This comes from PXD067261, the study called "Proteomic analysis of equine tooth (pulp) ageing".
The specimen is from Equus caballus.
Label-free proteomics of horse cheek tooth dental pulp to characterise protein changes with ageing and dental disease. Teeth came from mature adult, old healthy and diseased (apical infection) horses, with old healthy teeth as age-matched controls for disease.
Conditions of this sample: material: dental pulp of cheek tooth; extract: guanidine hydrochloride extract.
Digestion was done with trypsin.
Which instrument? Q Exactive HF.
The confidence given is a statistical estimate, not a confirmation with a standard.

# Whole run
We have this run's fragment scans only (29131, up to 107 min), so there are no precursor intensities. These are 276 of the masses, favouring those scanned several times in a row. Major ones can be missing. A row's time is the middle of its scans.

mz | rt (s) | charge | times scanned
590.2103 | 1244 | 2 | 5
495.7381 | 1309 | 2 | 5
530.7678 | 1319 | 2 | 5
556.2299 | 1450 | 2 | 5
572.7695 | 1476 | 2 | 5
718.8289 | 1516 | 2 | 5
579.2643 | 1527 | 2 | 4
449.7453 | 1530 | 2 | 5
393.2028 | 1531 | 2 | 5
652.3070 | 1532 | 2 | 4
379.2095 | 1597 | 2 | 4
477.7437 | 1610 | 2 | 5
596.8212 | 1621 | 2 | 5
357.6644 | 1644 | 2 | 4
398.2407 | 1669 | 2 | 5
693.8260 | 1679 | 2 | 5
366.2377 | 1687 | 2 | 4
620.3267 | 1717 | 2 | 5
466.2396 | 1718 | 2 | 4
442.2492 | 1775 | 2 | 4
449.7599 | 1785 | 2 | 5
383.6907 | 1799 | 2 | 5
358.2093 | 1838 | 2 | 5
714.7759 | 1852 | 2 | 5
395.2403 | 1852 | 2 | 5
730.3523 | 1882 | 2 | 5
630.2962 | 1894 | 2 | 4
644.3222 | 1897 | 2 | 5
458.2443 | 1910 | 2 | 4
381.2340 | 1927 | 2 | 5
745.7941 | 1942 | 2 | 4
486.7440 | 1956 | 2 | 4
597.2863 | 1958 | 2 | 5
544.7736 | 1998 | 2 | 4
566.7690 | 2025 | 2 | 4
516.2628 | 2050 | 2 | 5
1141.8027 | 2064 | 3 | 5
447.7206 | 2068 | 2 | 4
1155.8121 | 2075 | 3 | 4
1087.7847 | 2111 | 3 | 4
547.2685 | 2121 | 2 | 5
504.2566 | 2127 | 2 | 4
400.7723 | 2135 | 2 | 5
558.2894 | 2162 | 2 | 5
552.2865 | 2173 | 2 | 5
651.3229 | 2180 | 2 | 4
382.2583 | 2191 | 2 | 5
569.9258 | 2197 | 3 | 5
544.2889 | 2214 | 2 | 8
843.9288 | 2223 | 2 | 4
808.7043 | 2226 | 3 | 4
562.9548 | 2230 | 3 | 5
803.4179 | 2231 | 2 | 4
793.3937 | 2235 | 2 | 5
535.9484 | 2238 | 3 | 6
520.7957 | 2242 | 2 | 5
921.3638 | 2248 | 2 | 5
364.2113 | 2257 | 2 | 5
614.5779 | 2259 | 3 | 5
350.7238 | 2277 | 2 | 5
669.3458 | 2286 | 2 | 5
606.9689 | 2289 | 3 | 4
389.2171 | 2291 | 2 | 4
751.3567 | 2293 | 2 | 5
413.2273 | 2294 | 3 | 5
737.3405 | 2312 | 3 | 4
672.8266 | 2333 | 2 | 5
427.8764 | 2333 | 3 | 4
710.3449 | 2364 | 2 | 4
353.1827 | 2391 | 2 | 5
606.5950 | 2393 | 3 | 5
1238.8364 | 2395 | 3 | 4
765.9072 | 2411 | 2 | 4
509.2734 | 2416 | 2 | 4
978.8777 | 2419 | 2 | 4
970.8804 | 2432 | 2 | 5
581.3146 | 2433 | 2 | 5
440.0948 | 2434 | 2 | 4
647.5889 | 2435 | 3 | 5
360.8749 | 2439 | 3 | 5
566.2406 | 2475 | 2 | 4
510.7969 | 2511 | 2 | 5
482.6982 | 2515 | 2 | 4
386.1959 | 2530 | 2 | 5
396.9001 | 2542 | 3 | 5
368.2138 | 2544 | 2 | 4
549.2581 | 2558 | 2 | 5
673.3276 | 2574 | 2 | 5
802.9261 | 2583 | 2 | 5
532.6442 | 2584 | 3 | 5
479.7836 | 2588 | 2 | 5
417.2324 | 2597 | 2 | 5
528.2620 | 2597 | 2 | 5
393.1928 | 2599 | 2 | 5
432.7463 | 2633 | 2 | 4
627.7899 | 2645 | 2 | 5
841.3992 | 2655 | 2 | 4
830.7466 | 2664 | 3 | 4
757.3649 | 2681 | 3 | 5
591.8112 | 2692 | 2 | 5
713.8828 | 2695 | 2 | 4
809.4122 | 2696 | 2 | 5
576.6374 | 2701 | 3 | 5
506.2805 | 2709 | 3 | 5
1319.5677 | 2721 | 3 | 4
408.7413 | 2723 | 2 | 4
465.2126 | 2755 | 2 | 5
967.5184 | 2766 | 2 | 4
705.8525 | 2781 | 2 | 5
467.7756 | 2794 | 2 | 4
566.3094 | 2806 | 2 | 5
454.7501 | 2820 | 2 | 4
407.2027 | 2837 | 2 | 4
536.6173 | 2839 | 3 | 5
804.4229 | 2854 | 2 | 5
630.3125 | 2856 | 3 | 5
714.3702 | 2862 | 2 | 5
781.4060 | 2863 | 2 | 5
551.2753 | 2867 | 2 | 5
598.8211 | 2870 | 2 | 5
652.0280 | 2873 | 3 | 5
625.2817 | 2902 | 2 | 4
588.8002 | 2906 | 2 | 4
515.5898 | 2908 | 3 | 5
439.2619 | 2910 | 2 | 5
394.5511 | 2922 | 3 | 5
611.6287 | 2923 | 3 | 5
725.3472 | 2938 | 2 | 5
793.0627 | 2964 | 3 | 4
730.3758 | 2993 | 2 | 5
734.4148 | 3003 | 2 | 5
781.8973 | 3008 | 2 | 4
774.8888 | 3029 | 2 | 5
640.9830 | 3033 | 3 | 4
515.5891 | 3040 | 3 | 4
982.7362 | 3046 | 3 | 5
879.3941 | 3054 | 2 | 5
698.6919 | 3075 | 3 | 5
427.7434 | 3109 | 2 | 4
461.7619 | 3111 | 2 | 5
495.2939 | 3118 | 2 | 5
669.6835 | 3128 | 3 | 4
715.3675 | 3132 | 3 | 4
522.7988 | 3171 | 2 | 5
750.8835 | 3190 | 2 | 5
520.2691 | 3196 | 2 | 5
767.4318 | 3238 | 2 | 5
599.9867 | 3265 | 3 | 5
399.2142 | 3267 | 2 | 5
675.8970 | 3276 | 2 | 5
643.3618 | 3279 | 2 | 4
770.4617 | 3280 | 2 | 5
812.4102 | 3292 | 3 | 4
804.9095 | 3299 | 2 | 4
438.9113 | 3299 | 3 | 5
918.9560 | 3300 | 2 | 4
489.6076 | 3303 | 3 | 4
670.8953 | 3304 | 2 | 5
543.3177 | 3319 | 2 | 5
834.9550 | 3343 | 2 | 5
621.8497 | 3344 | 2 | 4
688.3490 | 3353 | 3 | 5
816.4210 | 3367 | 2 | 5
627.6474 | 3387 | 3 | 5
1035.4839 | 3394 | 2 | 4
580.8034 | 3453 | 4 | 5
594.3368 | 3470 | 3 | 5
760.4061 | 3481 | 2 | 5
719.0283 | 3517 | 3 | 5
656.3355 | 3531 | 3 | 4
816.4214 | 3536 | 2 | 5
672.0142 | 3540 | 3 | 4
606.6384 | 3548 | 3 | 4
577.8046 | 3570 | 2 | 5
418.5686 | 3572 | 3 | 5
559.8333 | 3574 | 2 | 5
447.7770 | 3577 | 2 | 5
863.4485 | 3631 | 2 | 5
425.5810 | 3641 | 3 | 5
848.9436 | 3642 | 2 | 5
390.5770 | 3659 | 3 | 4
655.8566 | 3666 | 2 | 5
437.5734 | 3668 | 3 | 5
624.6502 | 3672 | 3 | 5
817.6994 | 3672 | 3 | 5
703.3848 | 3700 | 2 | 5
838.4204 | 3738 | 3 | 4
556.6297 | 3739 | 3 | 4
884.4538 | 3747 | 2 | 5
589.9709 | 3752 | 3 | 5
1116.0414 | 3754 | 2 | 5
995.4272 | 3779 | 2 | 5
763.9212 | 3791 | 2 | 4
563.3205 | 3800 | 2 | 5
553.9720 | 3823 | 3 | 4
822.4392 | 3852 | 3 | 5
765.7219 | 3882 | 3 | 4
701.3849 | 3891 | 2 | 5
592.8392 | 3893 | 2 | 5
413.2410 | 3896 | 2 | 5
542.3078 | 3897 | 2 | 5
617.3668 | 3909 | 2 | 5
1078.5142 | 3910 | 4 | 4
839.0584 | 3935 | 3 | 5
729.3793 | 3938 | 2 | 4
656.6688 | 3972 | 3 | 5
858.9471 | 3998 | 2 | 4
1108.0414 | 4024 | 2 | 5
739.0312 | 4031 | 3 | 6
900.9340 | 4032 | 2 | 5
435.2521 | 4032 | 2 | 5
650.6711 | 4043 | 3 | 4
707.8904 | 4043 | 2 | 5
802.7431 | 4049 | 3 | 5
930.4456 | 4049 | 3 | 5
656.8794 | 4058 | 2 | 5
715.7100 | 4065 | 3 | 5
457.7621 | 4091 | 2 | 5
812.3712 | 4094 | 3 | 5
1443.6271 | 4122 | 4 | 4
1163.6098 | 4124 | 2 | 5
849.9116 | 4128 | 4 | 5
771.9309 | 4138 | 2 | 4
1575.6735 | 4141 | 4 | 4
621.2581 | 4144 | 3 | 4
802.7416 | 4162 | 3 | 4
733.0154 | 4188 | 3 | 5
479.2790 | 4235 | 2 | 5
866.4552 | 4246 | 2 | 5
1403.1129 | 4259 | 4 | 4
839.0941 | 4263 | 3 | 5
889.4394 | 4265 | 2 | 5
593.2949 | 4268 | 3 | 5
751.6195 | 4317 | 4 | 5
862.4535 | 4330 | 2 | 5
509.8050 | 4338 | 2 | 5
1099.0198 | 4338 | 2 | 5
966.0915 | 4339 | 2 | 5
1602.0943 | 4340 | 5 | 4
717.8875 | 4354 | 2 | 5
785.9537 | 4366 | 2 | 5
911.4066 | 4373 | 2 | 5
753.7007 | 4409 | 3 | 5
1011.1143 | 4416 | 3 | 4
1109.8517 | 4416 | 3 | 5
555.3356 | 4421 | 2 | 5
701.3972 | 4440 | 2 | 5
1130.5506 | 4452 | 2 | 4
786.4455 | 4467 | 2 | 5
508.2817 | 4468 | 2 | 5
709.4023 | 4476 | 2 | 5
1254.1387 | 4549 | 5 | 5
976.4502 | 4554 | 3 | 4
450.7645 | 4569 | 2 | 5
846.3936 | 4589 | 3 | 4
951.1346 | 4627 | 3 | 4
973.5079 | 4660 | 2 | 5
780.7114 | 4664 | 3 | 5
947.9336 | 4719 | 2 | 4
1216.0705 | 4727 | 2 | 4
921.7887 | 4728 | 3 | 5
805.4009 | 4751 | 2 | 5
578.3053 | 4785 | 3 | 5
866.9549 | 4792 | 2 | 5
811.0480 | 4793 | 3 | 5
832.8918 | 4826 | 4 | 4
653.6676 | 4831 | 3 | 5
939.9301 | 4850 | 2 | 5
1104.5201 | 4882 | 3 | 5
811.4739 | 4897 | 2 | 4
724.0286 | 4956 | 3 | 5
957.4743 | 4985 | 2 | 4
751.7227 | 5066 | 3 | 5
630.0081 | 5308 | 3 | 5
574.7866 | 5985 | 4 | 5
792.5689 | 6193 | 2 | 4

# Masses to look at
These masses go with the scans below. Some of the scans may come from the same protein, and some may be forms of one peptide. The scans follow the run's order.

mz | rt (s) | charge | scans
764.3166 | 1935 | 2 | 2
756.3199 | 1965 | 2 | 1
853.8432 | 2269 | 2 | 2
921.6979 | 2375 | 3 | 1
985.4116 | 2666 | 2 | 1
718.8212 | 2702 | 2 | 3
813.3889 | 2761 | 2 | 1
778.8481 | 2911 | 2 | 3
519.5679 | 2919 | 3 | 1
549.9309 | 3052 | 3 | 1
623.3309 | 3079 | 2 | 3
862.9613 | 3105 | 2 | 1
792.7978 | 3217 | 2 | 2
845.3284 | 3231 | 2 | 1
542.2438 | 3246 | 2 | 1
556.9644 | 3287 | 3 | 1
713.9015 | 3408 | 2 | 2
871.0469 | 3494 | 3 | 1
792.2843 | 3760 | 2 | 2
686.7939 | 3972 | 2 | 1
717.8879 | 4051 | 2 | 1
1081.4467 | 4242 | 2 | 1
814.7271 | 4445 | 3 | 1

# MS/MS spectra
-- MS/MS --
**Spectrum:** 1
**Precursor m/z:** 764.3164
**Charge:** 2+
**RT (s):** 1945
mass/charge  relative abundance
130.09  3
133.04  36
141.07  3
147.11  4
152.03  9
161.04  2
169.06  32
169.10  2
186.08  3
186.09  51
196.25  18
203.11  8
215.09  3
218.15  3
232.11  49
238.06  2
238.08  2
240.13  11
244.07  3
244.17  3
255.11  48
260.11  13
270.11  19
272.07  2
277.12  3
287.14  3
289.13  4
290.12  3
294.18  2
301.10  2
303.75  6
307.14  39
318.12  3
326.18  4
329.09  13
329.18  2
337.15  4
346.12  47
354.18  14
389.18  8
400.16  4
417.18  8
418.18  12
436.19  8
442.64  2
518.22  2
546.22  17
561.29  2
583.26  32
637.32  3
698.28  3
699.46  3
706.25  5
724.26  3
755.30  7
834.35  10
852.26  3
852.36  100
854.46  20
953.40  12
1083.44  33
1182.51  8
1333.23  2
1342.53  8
Leading candidate: unassigned

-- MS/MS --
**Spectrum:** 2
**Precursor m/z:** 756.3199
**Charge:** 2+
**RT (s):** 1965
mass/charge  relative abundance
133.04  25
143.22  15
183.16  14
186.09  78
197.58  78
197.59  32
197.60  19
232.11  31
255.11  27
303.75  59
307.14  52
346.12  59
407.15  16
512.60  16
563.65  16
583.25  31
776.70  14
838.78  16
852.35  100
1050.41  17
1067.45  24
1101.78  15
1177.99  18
Leading candidate: GQC[Carbamidomethyl]VNTPGDFEC[Carbamidomethyl]K
How sure: 99%
Lower-ranked matches: none
Explained peaks:
y7 852.35
b2 186.09
b3 346.12
y2 307.14
y4 583.25
imm(C(cam)) 133.04
y9 1067.45
y9-NH3 1050.41

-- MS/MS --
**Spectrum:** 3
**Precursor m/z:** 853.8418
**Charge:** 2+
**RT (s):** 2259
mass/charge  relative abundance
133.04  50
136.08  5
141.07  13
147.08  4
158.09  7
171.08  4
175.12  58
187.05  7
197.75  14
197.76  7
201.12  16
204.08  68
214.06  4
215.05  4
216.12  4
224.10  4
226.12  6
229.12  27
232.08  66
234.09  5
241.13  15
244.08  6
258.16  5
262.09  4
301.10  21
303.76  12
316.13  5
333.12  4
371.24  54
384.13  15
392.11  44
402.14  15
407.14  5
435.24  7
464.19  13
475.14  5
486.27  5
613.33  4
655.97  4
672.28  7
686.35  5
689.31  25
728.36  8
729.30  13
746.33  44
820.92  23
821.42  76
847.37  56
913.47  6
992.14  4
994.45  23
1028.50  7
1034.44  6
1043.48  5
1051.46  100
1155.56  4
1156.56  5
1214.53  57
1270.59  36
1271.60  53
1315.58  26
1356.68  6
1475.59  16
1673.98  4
Leading candidate: C[Carbamidomethyl]AC[Carbamidomethyl]TYGFTGPQC[Carbamidomethyl]ER
How sure: 99%
Lower-ranked matches: none
Explained peaks:
y9 1051.46
a2 204.08
b2 232.08
y1 175.12
y10 1214.53
y7 847.37
a1 133.04
y6 746.33
b3 392.11
y11 1315.58
y5 689.31
y8 994.45
y3 464.19
y6-NH3 729.30
y1-NH3 158.09
y5-NH3 672.28
int C[Carbamidomethyl]T-H2O 244.08
int PQ 226.12
y9-NH3 1034.44
imm(Y) 136.08
b4-H2O 475.14
int C[Carbamidomethyl]T-CO 234.09
int AC[Carbamidomethyl]T 333.12
b2-H2O 214.06
int C[Carbamidomethyl]T 262.09

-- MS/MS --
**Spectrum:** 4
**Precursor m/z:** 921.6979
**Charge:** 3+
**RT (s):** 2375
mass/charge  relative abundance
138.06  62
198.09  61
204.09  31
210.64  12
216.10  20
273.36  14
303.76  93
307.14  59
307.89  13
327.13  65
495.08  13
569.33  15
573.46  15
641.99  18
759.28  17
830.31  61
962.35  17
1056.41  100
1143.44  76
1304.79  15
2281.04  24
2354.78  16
Leading candidate: GGTEPPSSSEM[Oxidation]DDNSLSPEAC[Carbamidomethyl]YEC[Carbamidomethyl]K
How sure: 90%
Lower-ranked matches: none
Explained peaks:
y8 1056.41
y9 1143.44
b4-H2O 327.13
b3-H2O 198.09
y6 830.31
y2 307.14
b3 216.10
y5 759.28

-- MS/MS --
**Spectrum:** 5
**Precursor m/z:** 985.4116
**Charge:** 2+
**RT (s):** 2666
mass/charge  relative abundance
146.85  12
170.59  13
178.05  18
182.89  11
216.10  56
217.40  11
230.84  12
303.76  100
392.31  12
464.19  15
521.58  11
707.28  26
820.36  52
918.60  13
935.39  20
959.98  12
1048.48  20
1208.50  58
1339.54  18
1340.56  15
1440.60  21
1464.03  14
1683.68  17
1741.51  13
Leading candidate: TNADQTMC[Carbamidomethyl]LDINEC[Carbamidomethyl]ER
How sure: 99%
Lower-ranked matches: none
Explained peaks:
y9 1208.50
b2 216.10
y6 820.36
y5 707.28
y11 1440.60
y8 1048.48
y7 935.39
y10 1339.54
y13 1683.68
y3 464.19

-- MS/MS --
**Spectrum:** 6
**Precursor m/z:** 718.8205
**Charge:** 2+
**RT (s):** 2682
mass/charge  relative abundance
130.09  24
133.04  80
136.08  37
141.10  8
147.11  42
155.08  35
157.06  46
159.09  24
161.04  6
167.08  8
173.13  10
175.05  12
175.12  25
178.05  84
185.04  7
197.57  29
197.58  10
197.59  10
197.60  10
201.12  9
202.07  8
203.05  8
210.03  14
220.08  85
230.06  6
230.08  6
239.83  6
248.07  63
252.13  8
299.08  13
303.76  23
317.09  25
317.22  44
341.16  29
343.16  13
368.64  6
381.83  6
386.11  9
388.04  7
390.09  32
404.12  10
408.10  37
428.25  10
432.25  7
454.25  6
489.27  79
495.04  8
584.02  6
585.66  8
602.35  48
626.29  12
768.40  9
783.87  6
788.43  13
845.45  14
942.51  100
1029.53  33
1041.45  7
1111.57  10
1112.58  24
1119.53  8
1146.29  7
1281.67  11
Leading candidate: C[Carbamidomethyl]SC[Carbamidomethyl]SPGWIGDGIK
How sure: 99%
Lower-ranked matches: none
Explained peaks:
y9 942.51
a2 220.08
a1 133.04
y5 489.27
b2 248.07
y6 602.35
y3 317.22
y1 147.11
b3 408.10
int PG 155.08
y10 1029.53
b3-H2O 390.09
int PGW 341.16
imm(W) 159.09
y1-NH3 130.09
y8 845.45
int IGDG 343.16
y7 788.43
int PGWIGD 626.29
y4 432.25
b2-H2O 230.06
int GDG 230.08
int PGWI 454.25

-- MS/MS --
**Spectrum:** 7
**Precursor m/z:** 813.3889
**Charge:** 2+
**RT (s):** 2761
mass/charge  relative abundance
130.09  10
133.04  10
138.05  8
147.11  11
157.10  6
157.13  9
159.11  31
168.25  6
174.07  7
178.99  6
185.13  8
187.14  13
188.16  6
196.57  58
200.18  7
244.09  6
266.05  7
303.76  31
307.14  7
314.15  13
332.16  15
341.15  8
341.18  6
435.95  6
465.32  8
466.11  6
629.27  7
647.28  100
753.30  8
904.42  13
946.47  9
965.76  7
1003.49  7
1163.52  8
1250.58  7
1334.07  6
Leading candidate: FTTLC[Carbamidomethyl]VTGVPENC[Carbamidomethyl]K
How sure: 90%
Lower-ranked matches: none
Explained peaks:
y5 647.28
b3-H2O 332.16
y8 904.42
y1 147.11
y1-NH3 130.09
imm(C(cam)) 133.04
int PEN 341.15
y10 1163.52
y2 307.14
y9 1003.49
y5-H2O 629.27

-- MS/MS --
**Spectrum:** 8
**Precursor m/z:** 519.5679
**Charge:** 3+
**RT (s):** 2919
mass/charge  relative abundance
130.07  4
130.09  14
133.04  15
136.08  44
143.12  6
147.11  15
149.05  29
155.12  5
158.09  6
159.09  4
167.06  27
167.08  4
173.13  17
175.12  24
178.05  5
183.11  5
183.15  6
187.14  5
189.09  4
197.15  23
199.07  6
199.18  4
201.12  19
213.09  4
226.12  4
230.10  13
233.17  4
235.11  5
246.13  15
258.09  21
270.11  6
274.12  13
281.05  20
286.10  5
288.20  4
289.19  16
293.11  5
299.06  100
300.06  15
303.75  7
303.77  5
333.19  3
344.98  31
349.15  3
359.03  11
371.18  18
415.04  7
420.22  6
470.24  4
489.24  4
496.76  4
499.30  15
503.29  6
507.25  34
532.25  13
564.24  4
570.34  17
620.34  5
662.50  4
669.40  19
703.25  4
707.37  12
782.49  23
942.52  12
Leading candidate: C[Carbamidomethyl]LC[Carbamidomethyl]PDGFSLSSTGR
How sure: 99%
Lower-ranked matches: none
Explained peaks:
y5 507.25
y1 175.12
a2 246.13
a1 133.04
b2 274.12
y7 707.37
y1-NH3 158.09
y4 420.22
y6 620.34
y5-H2O 489.24
b6 703.25
y3 333.19

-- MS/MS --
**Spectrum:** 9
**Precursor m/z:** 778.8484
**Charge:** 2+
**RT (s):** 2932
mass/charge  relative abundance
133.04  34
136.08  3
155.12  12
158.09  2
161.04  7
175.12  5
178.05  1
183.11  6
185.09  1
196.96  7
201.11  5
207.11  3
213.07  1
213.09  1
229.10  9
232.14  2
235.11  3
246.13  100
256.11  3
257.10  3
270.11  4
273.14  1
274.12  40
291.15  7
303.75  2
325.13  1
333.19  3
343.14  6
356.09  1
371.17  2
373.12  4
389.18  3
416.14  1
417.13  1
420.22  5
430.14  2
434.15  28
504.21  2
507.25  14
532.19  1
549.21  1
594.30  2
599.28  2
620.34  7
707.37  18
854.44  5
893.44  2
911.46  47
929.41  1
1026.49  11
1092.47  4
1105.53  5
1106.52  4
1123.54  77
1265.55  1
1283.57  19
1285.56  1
The same neutral mass as scan 8, in a different charge state and at about the same time. Shared peaks include scan 8's b2, y1, y3, y4, y5, y6 and y7.
Leading candidate: C[Carbamidomethyl]LC[Carbamidomethyl]PDGFSLSSTGR
How sure: 99%
Lower-ranked matches: none
Explained peaks:
a2 246.13
y11 1123.54
y9 911.46
b2 274.12
a1 133.04
b3 434.15
y12 1283.57
y7 707.37
y5 507.25
y10 1026.49
y6 620.34
y1 175.12
y4 420.22
y11-H2O 1105.53
y8 854.44
y11-NH3 1106.52
int C[Carbamidomethyl]PD 373.12
int PDG 270.11
y3 333.19
int FS 235.11
b2-H2O 256.11
int FS-CO 207.11
y1-NH3 158.09
y2 232.14
int LC[Carbamidomethyl]P 371.17
int PDGFS 504.21
y9-H2O 893.44
int C[Carbamidomethyl]PDG 430.14
int PD 213.09
y12-H2O 1265.55
int PD-CO 185.09
b3-H2O 416.14

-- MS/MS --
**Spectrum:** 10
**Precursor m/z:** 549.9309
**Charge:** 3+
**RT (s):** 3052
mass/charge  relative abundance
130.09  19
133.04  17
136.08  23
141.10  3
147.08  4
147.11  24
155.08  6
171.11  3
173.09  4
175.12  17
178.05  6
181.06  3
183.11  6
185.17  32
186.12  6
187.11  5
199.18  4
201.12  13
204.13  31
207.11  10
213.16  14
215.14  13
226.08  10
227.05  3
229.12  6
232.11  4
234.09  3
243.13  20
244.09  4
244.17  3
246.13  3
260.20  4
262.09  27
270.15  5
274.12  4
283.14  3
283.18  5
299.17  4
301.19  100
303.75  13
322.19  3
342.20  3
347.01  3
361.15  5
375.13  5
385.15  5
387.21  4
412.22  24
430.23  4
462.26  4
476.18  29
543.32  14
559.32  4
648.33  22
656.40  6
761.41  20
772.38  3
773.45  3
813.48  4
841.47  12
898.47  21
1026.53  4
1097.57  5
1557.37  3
Leading candidate: TC[Carbamidomethyl]VDINEC[Carbamidomethyl]LLEPGK
How sure: 99%
Lower-ranked matches: none
Explained peaks:
y3 301.19
y2 204.13
b4 476.18
b2 262.09
y1 147.11
y4-H2O 412.22
int LE 243.13
y1-NH3 130.09
imm(C(cam)) 133.04
y5 543.32
int LE-CO 215.14
int DI-CO 201.12
int NE-H2O 226.08
int DI 229.12
y6 656.40
int PG 155.08
y2-H2O 186.12
int C[Carbamidomethyl]VD 375.13
b3 361.15
y2-NH3 187.11
y3-H2O 283.18
int C[Carbamidomethyl]L 274.12
int C[Carbamidomethyl]LL 387.21
int NE 244.09
y4 430.23
int C[Carbamidomethyl]L-CO 246.13
a2 234.09

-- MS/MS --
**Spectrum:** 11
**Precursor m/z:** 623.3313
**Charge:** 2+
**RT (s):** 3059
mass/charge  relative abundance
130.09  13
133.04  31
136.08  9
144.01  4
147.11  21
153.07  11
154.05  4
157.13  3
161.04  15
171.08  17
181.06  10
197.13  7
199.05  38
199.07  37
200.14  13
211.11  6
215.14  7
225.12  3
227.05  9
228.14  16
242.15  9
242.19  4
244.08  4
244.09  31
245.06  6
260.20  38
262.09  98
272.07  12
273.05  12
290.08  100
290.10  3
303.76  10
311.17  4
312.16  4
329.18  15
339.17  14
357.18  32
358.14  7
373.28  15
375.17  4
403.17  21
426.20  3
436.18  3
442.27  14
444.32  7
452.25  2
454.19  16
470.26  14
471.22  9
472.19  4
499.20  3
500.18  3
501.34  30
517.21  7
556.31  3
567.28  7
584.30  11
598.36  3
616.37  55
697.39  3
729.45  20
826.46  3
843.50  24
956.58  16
Leading candidate: C[Carbamidomethyl]EININ[Deamidated]GAILK
How sure: 99%
Lower-ranked matches: none
Explained peaks:
b2 290.08
a2 262.09
y6 616.37
y2 260.20
int EIN 357.18
a1 133.04
int N[Deamidated]GA 244.09
y5 501.34
y8 843.50
y1 147.11
b3 403.17
y7 729.45
y9 956.58
int IN 228.14
y3 373.28
int EINI 470.26
int EIN-H2O 339.17
y1-NH3 130.09
int IN-CO 200.14
b2-H2O 272.07
int GAI 242.15
y4 444.32
b4 517.21
y2-H2O 242.19
a3 375.17
y8-NH3 826.46
b4-H2O 499.20
b4-NH3 500.18

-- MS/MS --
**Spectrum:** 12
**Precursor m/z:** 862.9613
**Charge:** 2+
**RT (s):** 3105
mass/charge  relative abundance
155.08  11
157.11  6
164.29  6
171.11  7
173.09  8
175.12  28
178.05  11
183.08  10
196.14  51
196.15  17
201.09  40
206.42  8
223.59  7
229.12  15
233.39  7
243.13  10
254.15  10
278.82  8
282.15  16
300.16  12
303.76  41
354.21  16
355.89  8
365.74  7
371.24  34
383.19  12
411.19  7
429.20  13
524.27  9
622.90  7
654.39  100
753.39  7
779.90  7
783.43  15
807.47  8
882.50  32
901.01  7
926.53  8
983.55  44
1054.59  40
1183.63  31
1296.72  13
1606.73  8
Leading candidate: EAVELEATVEPSVPVR
How sure: 99%
Lower-ranked matches: none
Explained peaks:
y6 654.39
y9 983.55
y10 1054.59
b2 201.09
y3 371.24
y8 882.50
y11 1183.63
y1 175.12
y3-NH3 354.21
b3-H2O 282.15
y7 783.43
int VE 229.12
b4 429.20
y12 1296.72
b3 300.16
b2-H2O 183.08
int EL 243.13
b5-H2O 524.27
a2 173.09
b4-H2O 411.19
int AV 171.11
y1-H2O 157.11

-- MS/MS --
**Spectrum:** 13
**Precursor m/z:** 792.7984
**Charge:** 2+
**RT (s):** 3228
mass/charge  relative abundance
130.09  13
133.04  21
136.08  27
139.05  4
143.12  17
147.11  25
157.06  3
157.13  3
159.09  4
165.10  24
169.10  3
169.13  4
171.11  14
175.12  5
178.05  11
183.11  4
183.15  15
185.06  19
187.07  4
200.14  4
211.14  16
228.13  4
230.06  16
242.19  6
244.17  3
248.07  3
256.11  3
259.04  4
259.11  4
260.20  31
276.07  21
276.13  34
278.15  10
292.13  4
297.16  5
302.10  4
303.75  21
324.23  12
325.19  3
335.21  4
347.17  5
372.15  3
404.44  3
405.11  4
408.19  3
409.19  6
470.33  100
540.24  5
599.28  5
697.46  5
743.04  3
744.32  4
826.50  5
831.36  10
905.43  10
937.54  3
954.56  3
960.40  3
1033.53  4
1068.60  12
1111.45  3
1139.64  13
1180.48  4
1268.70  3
Leading candidate: C[Carbamidomethyl]DEGYESGFMMMK
How sure: 99%
Lower-ranked matches: none
Explained peaks:
imm(Y) 136.08
y1 147.11
b2 276.07
a1 133.04
y1-NH3 130.09
y7 831.36
y2 278.15
y3 409.19
y4 540.24
b3 405.11
y6 744.32
int SGF 292.13
y10 1180.48
int DEG 302.10
y8 960.40
a2 248.07

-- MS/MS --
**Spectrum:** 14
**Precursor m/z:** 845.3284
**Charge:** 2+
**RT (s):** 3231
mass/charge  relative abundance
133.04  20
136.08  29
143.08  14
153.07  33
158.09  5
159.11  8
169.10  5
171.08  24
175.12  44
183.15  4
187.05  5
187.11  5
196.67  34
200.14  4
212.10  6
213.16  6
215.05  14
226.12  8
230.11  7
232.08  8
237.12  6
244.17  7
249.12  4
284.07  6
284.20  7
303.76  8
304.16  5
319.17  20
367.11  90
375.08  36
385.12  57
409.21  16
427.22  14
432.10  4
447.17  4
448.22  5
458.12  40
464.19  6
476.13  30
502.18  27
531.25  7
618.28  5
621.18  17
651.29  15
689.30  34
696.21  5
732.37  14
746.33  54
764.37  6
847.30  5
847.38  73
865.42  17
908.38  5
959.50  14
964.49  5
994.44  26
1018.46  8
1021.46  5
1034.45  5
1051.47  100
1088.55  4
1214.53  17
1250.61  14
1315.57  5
Compared with scan 3, this peptide measures about 17.03 Da lighter. The peaks in common include scan 3's y3, y5, y6, y7, y8, y9, y10 and y11. Shifted by that mass: scan 3's b2 to 215.05, b3 to 375.08.
Leading candidate: C[Pyro-carbamidomethyl]AC[Carbamidomethyl]TYGFTGPQC[Carbamidomethyl]ER
How sure: 75%
Lower-ranked matches: none
Explained peaks:
y9 1051.47
y7 847.38
y6 746.33
y1 175.12
b4-H2O 458.12
b3 375.08
y5 689.30
b4 476.13
imm(Y) 136.08
y8 994.44
imm(C(cam)) 133.04
y10 1214.53
b5-H2O 621.18
b2 215.05
int AC[Carbamidomethyl] 232.08
int PQ 226.12
y3 464.19
y9-NH3 1034.45
b6 696.21
y11 1315.57
y1-NH3 158.09
y2 304.16
a2 187.05
int FT 249.12
y3-NH3 447.17

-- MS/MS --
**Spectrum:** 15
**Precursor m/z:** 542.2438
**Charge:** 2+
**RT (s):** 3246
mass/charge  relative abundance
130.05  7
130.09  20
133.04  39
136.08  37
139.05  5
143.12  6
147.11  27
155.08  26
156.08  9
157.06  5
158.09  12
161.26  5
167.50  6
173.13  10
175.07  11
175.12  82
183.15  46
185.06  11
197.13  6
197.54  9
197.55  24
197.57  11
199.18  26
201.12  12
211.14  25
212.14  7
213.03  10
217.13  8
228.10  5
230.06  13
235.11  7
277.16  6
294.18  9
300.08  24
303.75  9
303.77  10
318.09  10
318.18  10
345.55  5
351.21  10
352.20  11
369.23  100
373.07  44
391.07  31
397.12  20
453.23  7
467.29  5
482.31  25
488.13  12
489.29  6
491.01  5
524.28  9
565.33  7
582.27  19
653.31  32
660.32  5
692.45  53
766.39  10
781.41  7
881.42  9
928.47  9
Leading candidate: DSDLAEFMR
How sure: 99%
Lower-ranked matches: none
Explained peaks:
y1 175.12
y5 653.31
b3-H2O 300.08
y4 582.27
y1-NH3 158.09
b2-H2O 185.06
a2 175.07
y6 766.39
b3 318.09
y7 881.42
y3 453.23

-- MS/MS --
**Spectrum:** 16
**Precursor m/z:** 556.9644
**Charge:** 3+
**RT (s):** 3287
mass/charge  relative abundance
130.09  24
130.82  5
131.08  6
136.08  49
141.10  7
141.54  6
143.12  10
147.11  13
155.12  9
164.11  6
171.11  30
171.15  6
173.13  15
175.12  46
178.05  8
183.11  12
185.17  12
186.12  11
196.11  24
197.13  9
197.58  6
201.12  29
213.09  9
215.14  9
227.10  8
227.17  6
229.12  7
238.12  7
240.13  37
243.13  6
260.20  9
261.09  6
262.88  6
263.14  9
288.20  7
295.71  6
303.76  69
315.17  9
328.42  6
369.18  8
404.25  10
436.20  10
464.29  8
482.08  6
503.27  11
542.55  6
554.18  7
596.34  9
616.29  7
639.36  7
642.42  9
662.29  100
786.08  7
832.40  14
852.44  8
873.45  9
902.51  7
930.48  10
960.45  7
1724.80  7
Leading candidate: LGAPLSGLQGLPEC[Carbamidomethyl]TR
How sure: 90%
Lower-ranked matches: none
Explained peaks:
y5 662.29
y1 175.12
b2 171.11
y7 832.40
y3 436.20
a2 143.12
b7 596.34
y8 960.45

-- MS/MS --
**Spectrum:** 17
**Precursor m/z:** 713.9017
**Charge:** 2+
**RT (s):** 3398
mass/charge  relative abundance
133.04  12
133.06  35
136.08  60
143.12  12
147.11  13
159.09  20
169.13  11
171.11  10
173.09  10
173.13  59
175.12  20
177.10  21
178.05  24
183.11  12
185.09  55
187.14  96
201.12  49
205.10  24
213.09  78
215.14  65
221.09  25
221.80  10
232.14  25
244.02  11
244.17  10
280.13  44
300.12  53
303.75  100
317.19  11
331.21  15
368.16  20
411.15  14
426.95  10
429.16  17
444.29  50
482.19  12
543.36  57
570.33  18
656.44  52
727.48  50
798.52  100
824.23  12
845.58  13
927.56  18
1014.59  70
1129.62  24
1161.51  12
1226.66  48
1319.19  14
Leading candidate: ISPDSEAALVLVGR
How sure: 99%
Lower-ranked matches: none
Explained peaks:
y8 798.52
int PD 213.09
y10 1014.59
a2 173.13
y5 543.36
int SP 185.09
int SPD 300.12
y6 656.44
y4 444.29
y7 727.48
b2 201.12
y12 1226.66
y2 232.14
y11 1129.62
y1 175.12
y9 927.56
int PDSE 429.16
y3 331.21
b2-H2O 183.11

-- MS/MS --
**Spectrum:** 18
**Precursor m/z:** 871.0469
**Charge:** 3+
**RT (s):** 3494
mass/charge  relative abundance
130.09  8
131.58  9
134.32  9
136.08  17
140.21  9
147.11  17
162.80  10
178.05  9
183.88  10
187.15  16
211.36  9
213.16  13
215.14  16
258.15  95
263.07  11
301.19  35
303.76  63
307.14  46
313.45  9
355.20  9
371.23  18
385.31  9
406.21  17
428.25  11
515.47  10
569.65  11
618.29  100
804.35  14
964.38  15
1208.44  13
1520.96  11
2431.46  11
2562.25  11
Leading candidate: SGIIVAIDDSAVDM[Oxidation]DEC[Carbamidomethyl]GEPDVC[Carbamidomethyl]K
How sure: 90%
Lower-ranked matches: none
Explained peaks:
y5 618.29
b3 258.15
y2 307.14
b4 371.23
y3 406.21
y1 147.11
y8 964.38
y7 804.35
int IV 213.16
int DM[Oxidation] 263.07
y1-NH3 130.09

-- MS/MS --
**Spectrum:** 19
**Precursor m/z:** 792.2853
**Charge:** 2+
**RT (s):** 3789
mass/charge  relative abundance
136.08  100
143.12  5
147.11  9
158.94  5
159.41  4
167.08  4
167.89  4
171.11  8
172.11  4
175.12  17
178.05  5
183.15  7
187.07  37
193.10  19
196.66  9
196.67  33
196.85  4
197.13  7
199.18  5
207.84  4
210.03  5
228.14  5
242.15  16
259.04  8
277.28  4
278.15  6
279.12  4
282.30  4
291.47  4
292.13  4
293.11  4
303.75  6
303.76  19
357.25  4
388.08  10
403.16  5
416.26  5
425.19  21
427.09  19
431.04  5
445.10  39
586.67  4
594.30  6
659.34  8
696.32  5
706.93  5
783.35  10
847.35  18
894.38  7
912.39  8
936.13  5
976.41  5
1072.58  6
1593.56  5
Leading candidate: C[Pyro-carbamidomethyl]DEGYESGFMM[Oxidation]MK
How sure: 65%
Lower-ranked matches: C[Pyro-carbamidomethyl]DEGYESGFMMM[Oxidation]K, probability 5%
Same sequence; the site is what is uncertain.
Explained peaks (first sequence):
imm(Y) 136.08
b4 445.10
int EG 187.07
y3 425.19
b4-H2O 427.09
y7 847.35
y7-CH4SO 783.35
b3 388.08
y1 147.11
y8-CH4SO 912.39
b2 259.04
y2 278.15
y8 976.41
int YE 293.11
int FM 279.12
int SGF 292.13

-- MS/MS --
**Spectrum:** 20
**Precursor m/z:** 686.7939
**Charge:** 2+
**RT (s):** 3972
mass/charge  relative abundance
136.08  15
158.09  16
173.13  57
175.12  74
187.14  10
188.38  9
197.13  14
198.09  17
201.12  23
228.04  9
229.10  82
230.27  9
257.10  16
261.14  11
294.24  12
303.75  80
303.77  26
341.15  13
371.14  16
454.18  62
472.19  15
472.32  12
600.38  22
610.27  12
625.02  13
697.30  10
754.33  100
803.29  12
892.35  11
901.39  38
Leading candidate: C[Pyro-carbamidomethyl]INTFGSFQC[Carbamidomethyl]R
How sure: 75%
Lower-ranked matches: none
Explained peaks:
y6 754.33
a2 229.10
y1 175.12
b4-H2O 454.18
y7 901.39
b3 371.14
b2 257.10
y1-NH3 158.09
b4 472.19
y4 610.27
b8-H2O 892.35
y5 697.30

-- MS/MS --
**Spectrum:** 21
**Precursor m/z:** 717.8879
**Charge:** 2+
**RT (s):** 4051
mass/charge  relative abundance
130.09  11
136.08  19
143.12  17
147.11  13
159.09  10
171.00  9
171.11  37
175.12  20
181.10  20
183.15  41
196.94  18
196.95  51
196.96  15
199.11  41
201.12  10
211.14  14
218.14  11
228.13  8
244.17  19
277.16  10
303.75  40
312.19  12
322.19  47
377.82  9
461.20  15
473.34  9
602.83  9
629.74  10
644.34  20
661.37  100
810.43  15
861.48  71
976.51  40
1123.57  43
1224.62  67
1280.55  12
Leading candidate: IPTFDSIPIEFR
How sure: 99%
Lower-ranked matches: none
Explained peaks:
y5 661.37
y7 861.48
y10 1224.62
y2 322.19
y9 1123.57
a2 183.15
int PT 199.11
y8 976.51
int PT-CO 171.11
y5-NH3 644.34
int PT-H2O 181.10
y1 175.12
int PTFD 461.20
b2 211.14
b3 312.19
int SI 201.12

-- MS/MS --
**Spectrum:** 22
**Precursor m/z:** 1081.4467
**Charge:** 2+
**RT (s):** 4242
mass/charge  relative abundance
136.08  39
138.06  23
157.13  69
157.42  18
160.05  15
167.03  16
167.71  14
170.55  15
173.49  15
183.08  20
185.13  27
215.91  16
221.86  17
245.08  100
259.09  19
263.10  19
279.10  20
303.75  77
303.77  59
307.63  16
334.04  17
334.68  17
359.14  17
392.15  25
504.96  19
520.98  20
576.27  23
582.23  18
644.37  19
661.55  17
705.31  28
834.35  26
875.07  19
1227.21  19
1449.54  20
Leading candidate: AIFDEEEGQDEYDEATMAV
How sure: 60%
Lower-ranked matches: none
Explained peaks:
a2 157.13
imm(Y) 136.08
b6 705.31
b2 185.13
b7 834.35
int FDE 392.15
b5 576.27

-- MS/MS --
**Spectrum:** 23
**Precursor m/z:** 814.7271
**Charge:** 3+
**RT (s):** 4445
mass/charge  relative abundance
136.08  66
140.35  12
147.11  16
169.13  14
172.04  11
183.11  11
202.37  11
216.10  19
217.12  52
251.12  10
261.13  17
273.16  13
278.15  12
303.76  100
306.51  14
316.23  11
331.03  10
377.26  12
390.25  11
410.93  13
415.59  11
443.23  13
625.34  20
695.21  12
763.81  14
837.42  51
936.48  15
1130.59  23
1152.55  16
Leading candidate: SQEDPYLSIYDPPVPDFTVMK at M+1
How sure: 90%
Lower-ranked matches: none
Explained peaks:
imm(Y) 136.08
y7 837.42
y10 1130.59
y5 625.34
b2 216.10
y2-NH3 261.13
y1 147.11
y8 936.48
y2 278.15

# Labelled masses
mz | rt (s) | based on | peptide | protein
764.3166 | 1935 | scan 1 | no label | -
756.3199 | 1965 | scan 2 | GQC[Carbamidomethyl]VNTPGDFEC[Carbamidomethyl]K | FBN1
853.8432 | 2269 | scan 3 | C[Carbamidomethyl]AC[Carbamidomethyl]TYGFTGPQC[Carbamidomethyl]ER | FBN1
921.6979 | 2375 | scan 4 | GGTEPPSSSEM[Oxidation]DDNSLSPEAC[Carbamidomethyl]YEC[Carbamidomethyl]K | FBN1
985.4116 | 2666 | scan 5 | TNADQTMC[Carbamidomethyl]LDINEC[Carbamidomethyl]ER | FBN1
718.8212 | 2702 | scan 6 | C[Carbamidomethyl]SC[Carbamidomethyl]SPGWIGDGIK | FBN1
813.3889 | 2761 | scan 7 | FTTLC[Carbamidomethyl]VTGVPENC[Carbamidomethyl]K | Xanthine dehydrogenase/oxidase (A0A3Q2I7R4)
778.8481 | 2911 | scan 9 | C[Carbamidomethyl]LC[Carbamidomethyl]PDGFSLSSTGR | FBN1
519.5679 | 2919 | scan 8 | C[Carbamidomethyl]LC[Carbamidomethyl]PDGFSLSSTGR | FBN1
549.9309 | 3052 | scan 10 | TC[Carbamidomethyl]VDINEC[Carbamidomethyl]LLEPGK | FBN1
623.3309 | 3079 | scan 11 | C[Carbamidomethyl]EININ[Deamidated]GAILK | FBN1
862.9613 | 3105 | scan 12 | EAVELEATVEPSVPVR | SLC4A1
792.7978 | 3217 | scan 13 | C[Carbamidomethyl]DEGYESGFMMMK | FBN1
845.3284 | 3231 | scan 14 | C[Pyro-carbamidomethyl]AC[Carbamidomethyl]TYGFTGPQC[Carbamidomethyl]ER (uncertain) | FBN1, if the peptide is right
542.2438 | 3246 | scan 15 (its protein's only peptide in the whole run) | DSDLAEFMR | TPP1 (rests on one peptide)
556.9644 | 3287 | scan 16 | LGAPLSGLQGLPEC[Carbamidomethyl]TR | PDLIM4
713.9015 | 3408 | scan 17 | ISPDSEAALVLVGR | SLC4A1
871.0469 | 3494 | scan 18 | SGIIVAIDDSAVDM[Oxidation]DEC[Carbamidomethyl]GEPDVC[Carbamidomethyl]K | FBN1
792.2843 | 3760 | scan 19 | C[Pyro-carbamidomethyl]DEGYESGFMM[Oxidation]MK (uncertain) | FBN1, if the peptide is right
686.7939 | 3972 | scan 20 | C[Pyro-carbamidomethyl]INTFGSFQC[Carbamidomethyl]R (uncertain) | FBN1, if the peptide is right
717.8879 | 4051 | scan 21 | IPTFDSIPIEFR | Xanthine dehydrogenase/oxidase (A0A3Q2I7R4)
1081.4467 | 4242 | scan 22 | AIFDEEEGQDEYDEATMAV (uncertain) | SLC4A1, if the peptide is right
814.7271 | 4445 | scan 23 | SQEDPYLSIYDPPVPDFTVMK at M+1 | MPI

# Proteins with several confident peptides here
- Scans 2, 3, 4, 5, 6, 8, 9, 10, 11, 13 and 18: 10 peptides of Fibrillin-1 (FBN1, F7CKI7). These scans cover residues 166-179, 865-875, 1087-1112, 1351-1363, 1885-1900, 1973-1986, 2041-2054, 2118-2141 and 2698-2722 of its 2874 residues. Scans 14, 19 and 20 may belong here too.
- Scans 7 and 21: 2 peptides of Xanthine dehydrogenase/oxidase (LOC100054688, A0A3Q2I7R4). These scans cover residues 1259-1270 and 1343-1356 of its 1362 residues.
- Scans 12 and 17: 2 peptides of Anion exchange protein (SLC4A1, Q2Z1P9). These scans cover residues 236-249 and 265-280 of its 934 residues. Scan 22 may belong here too.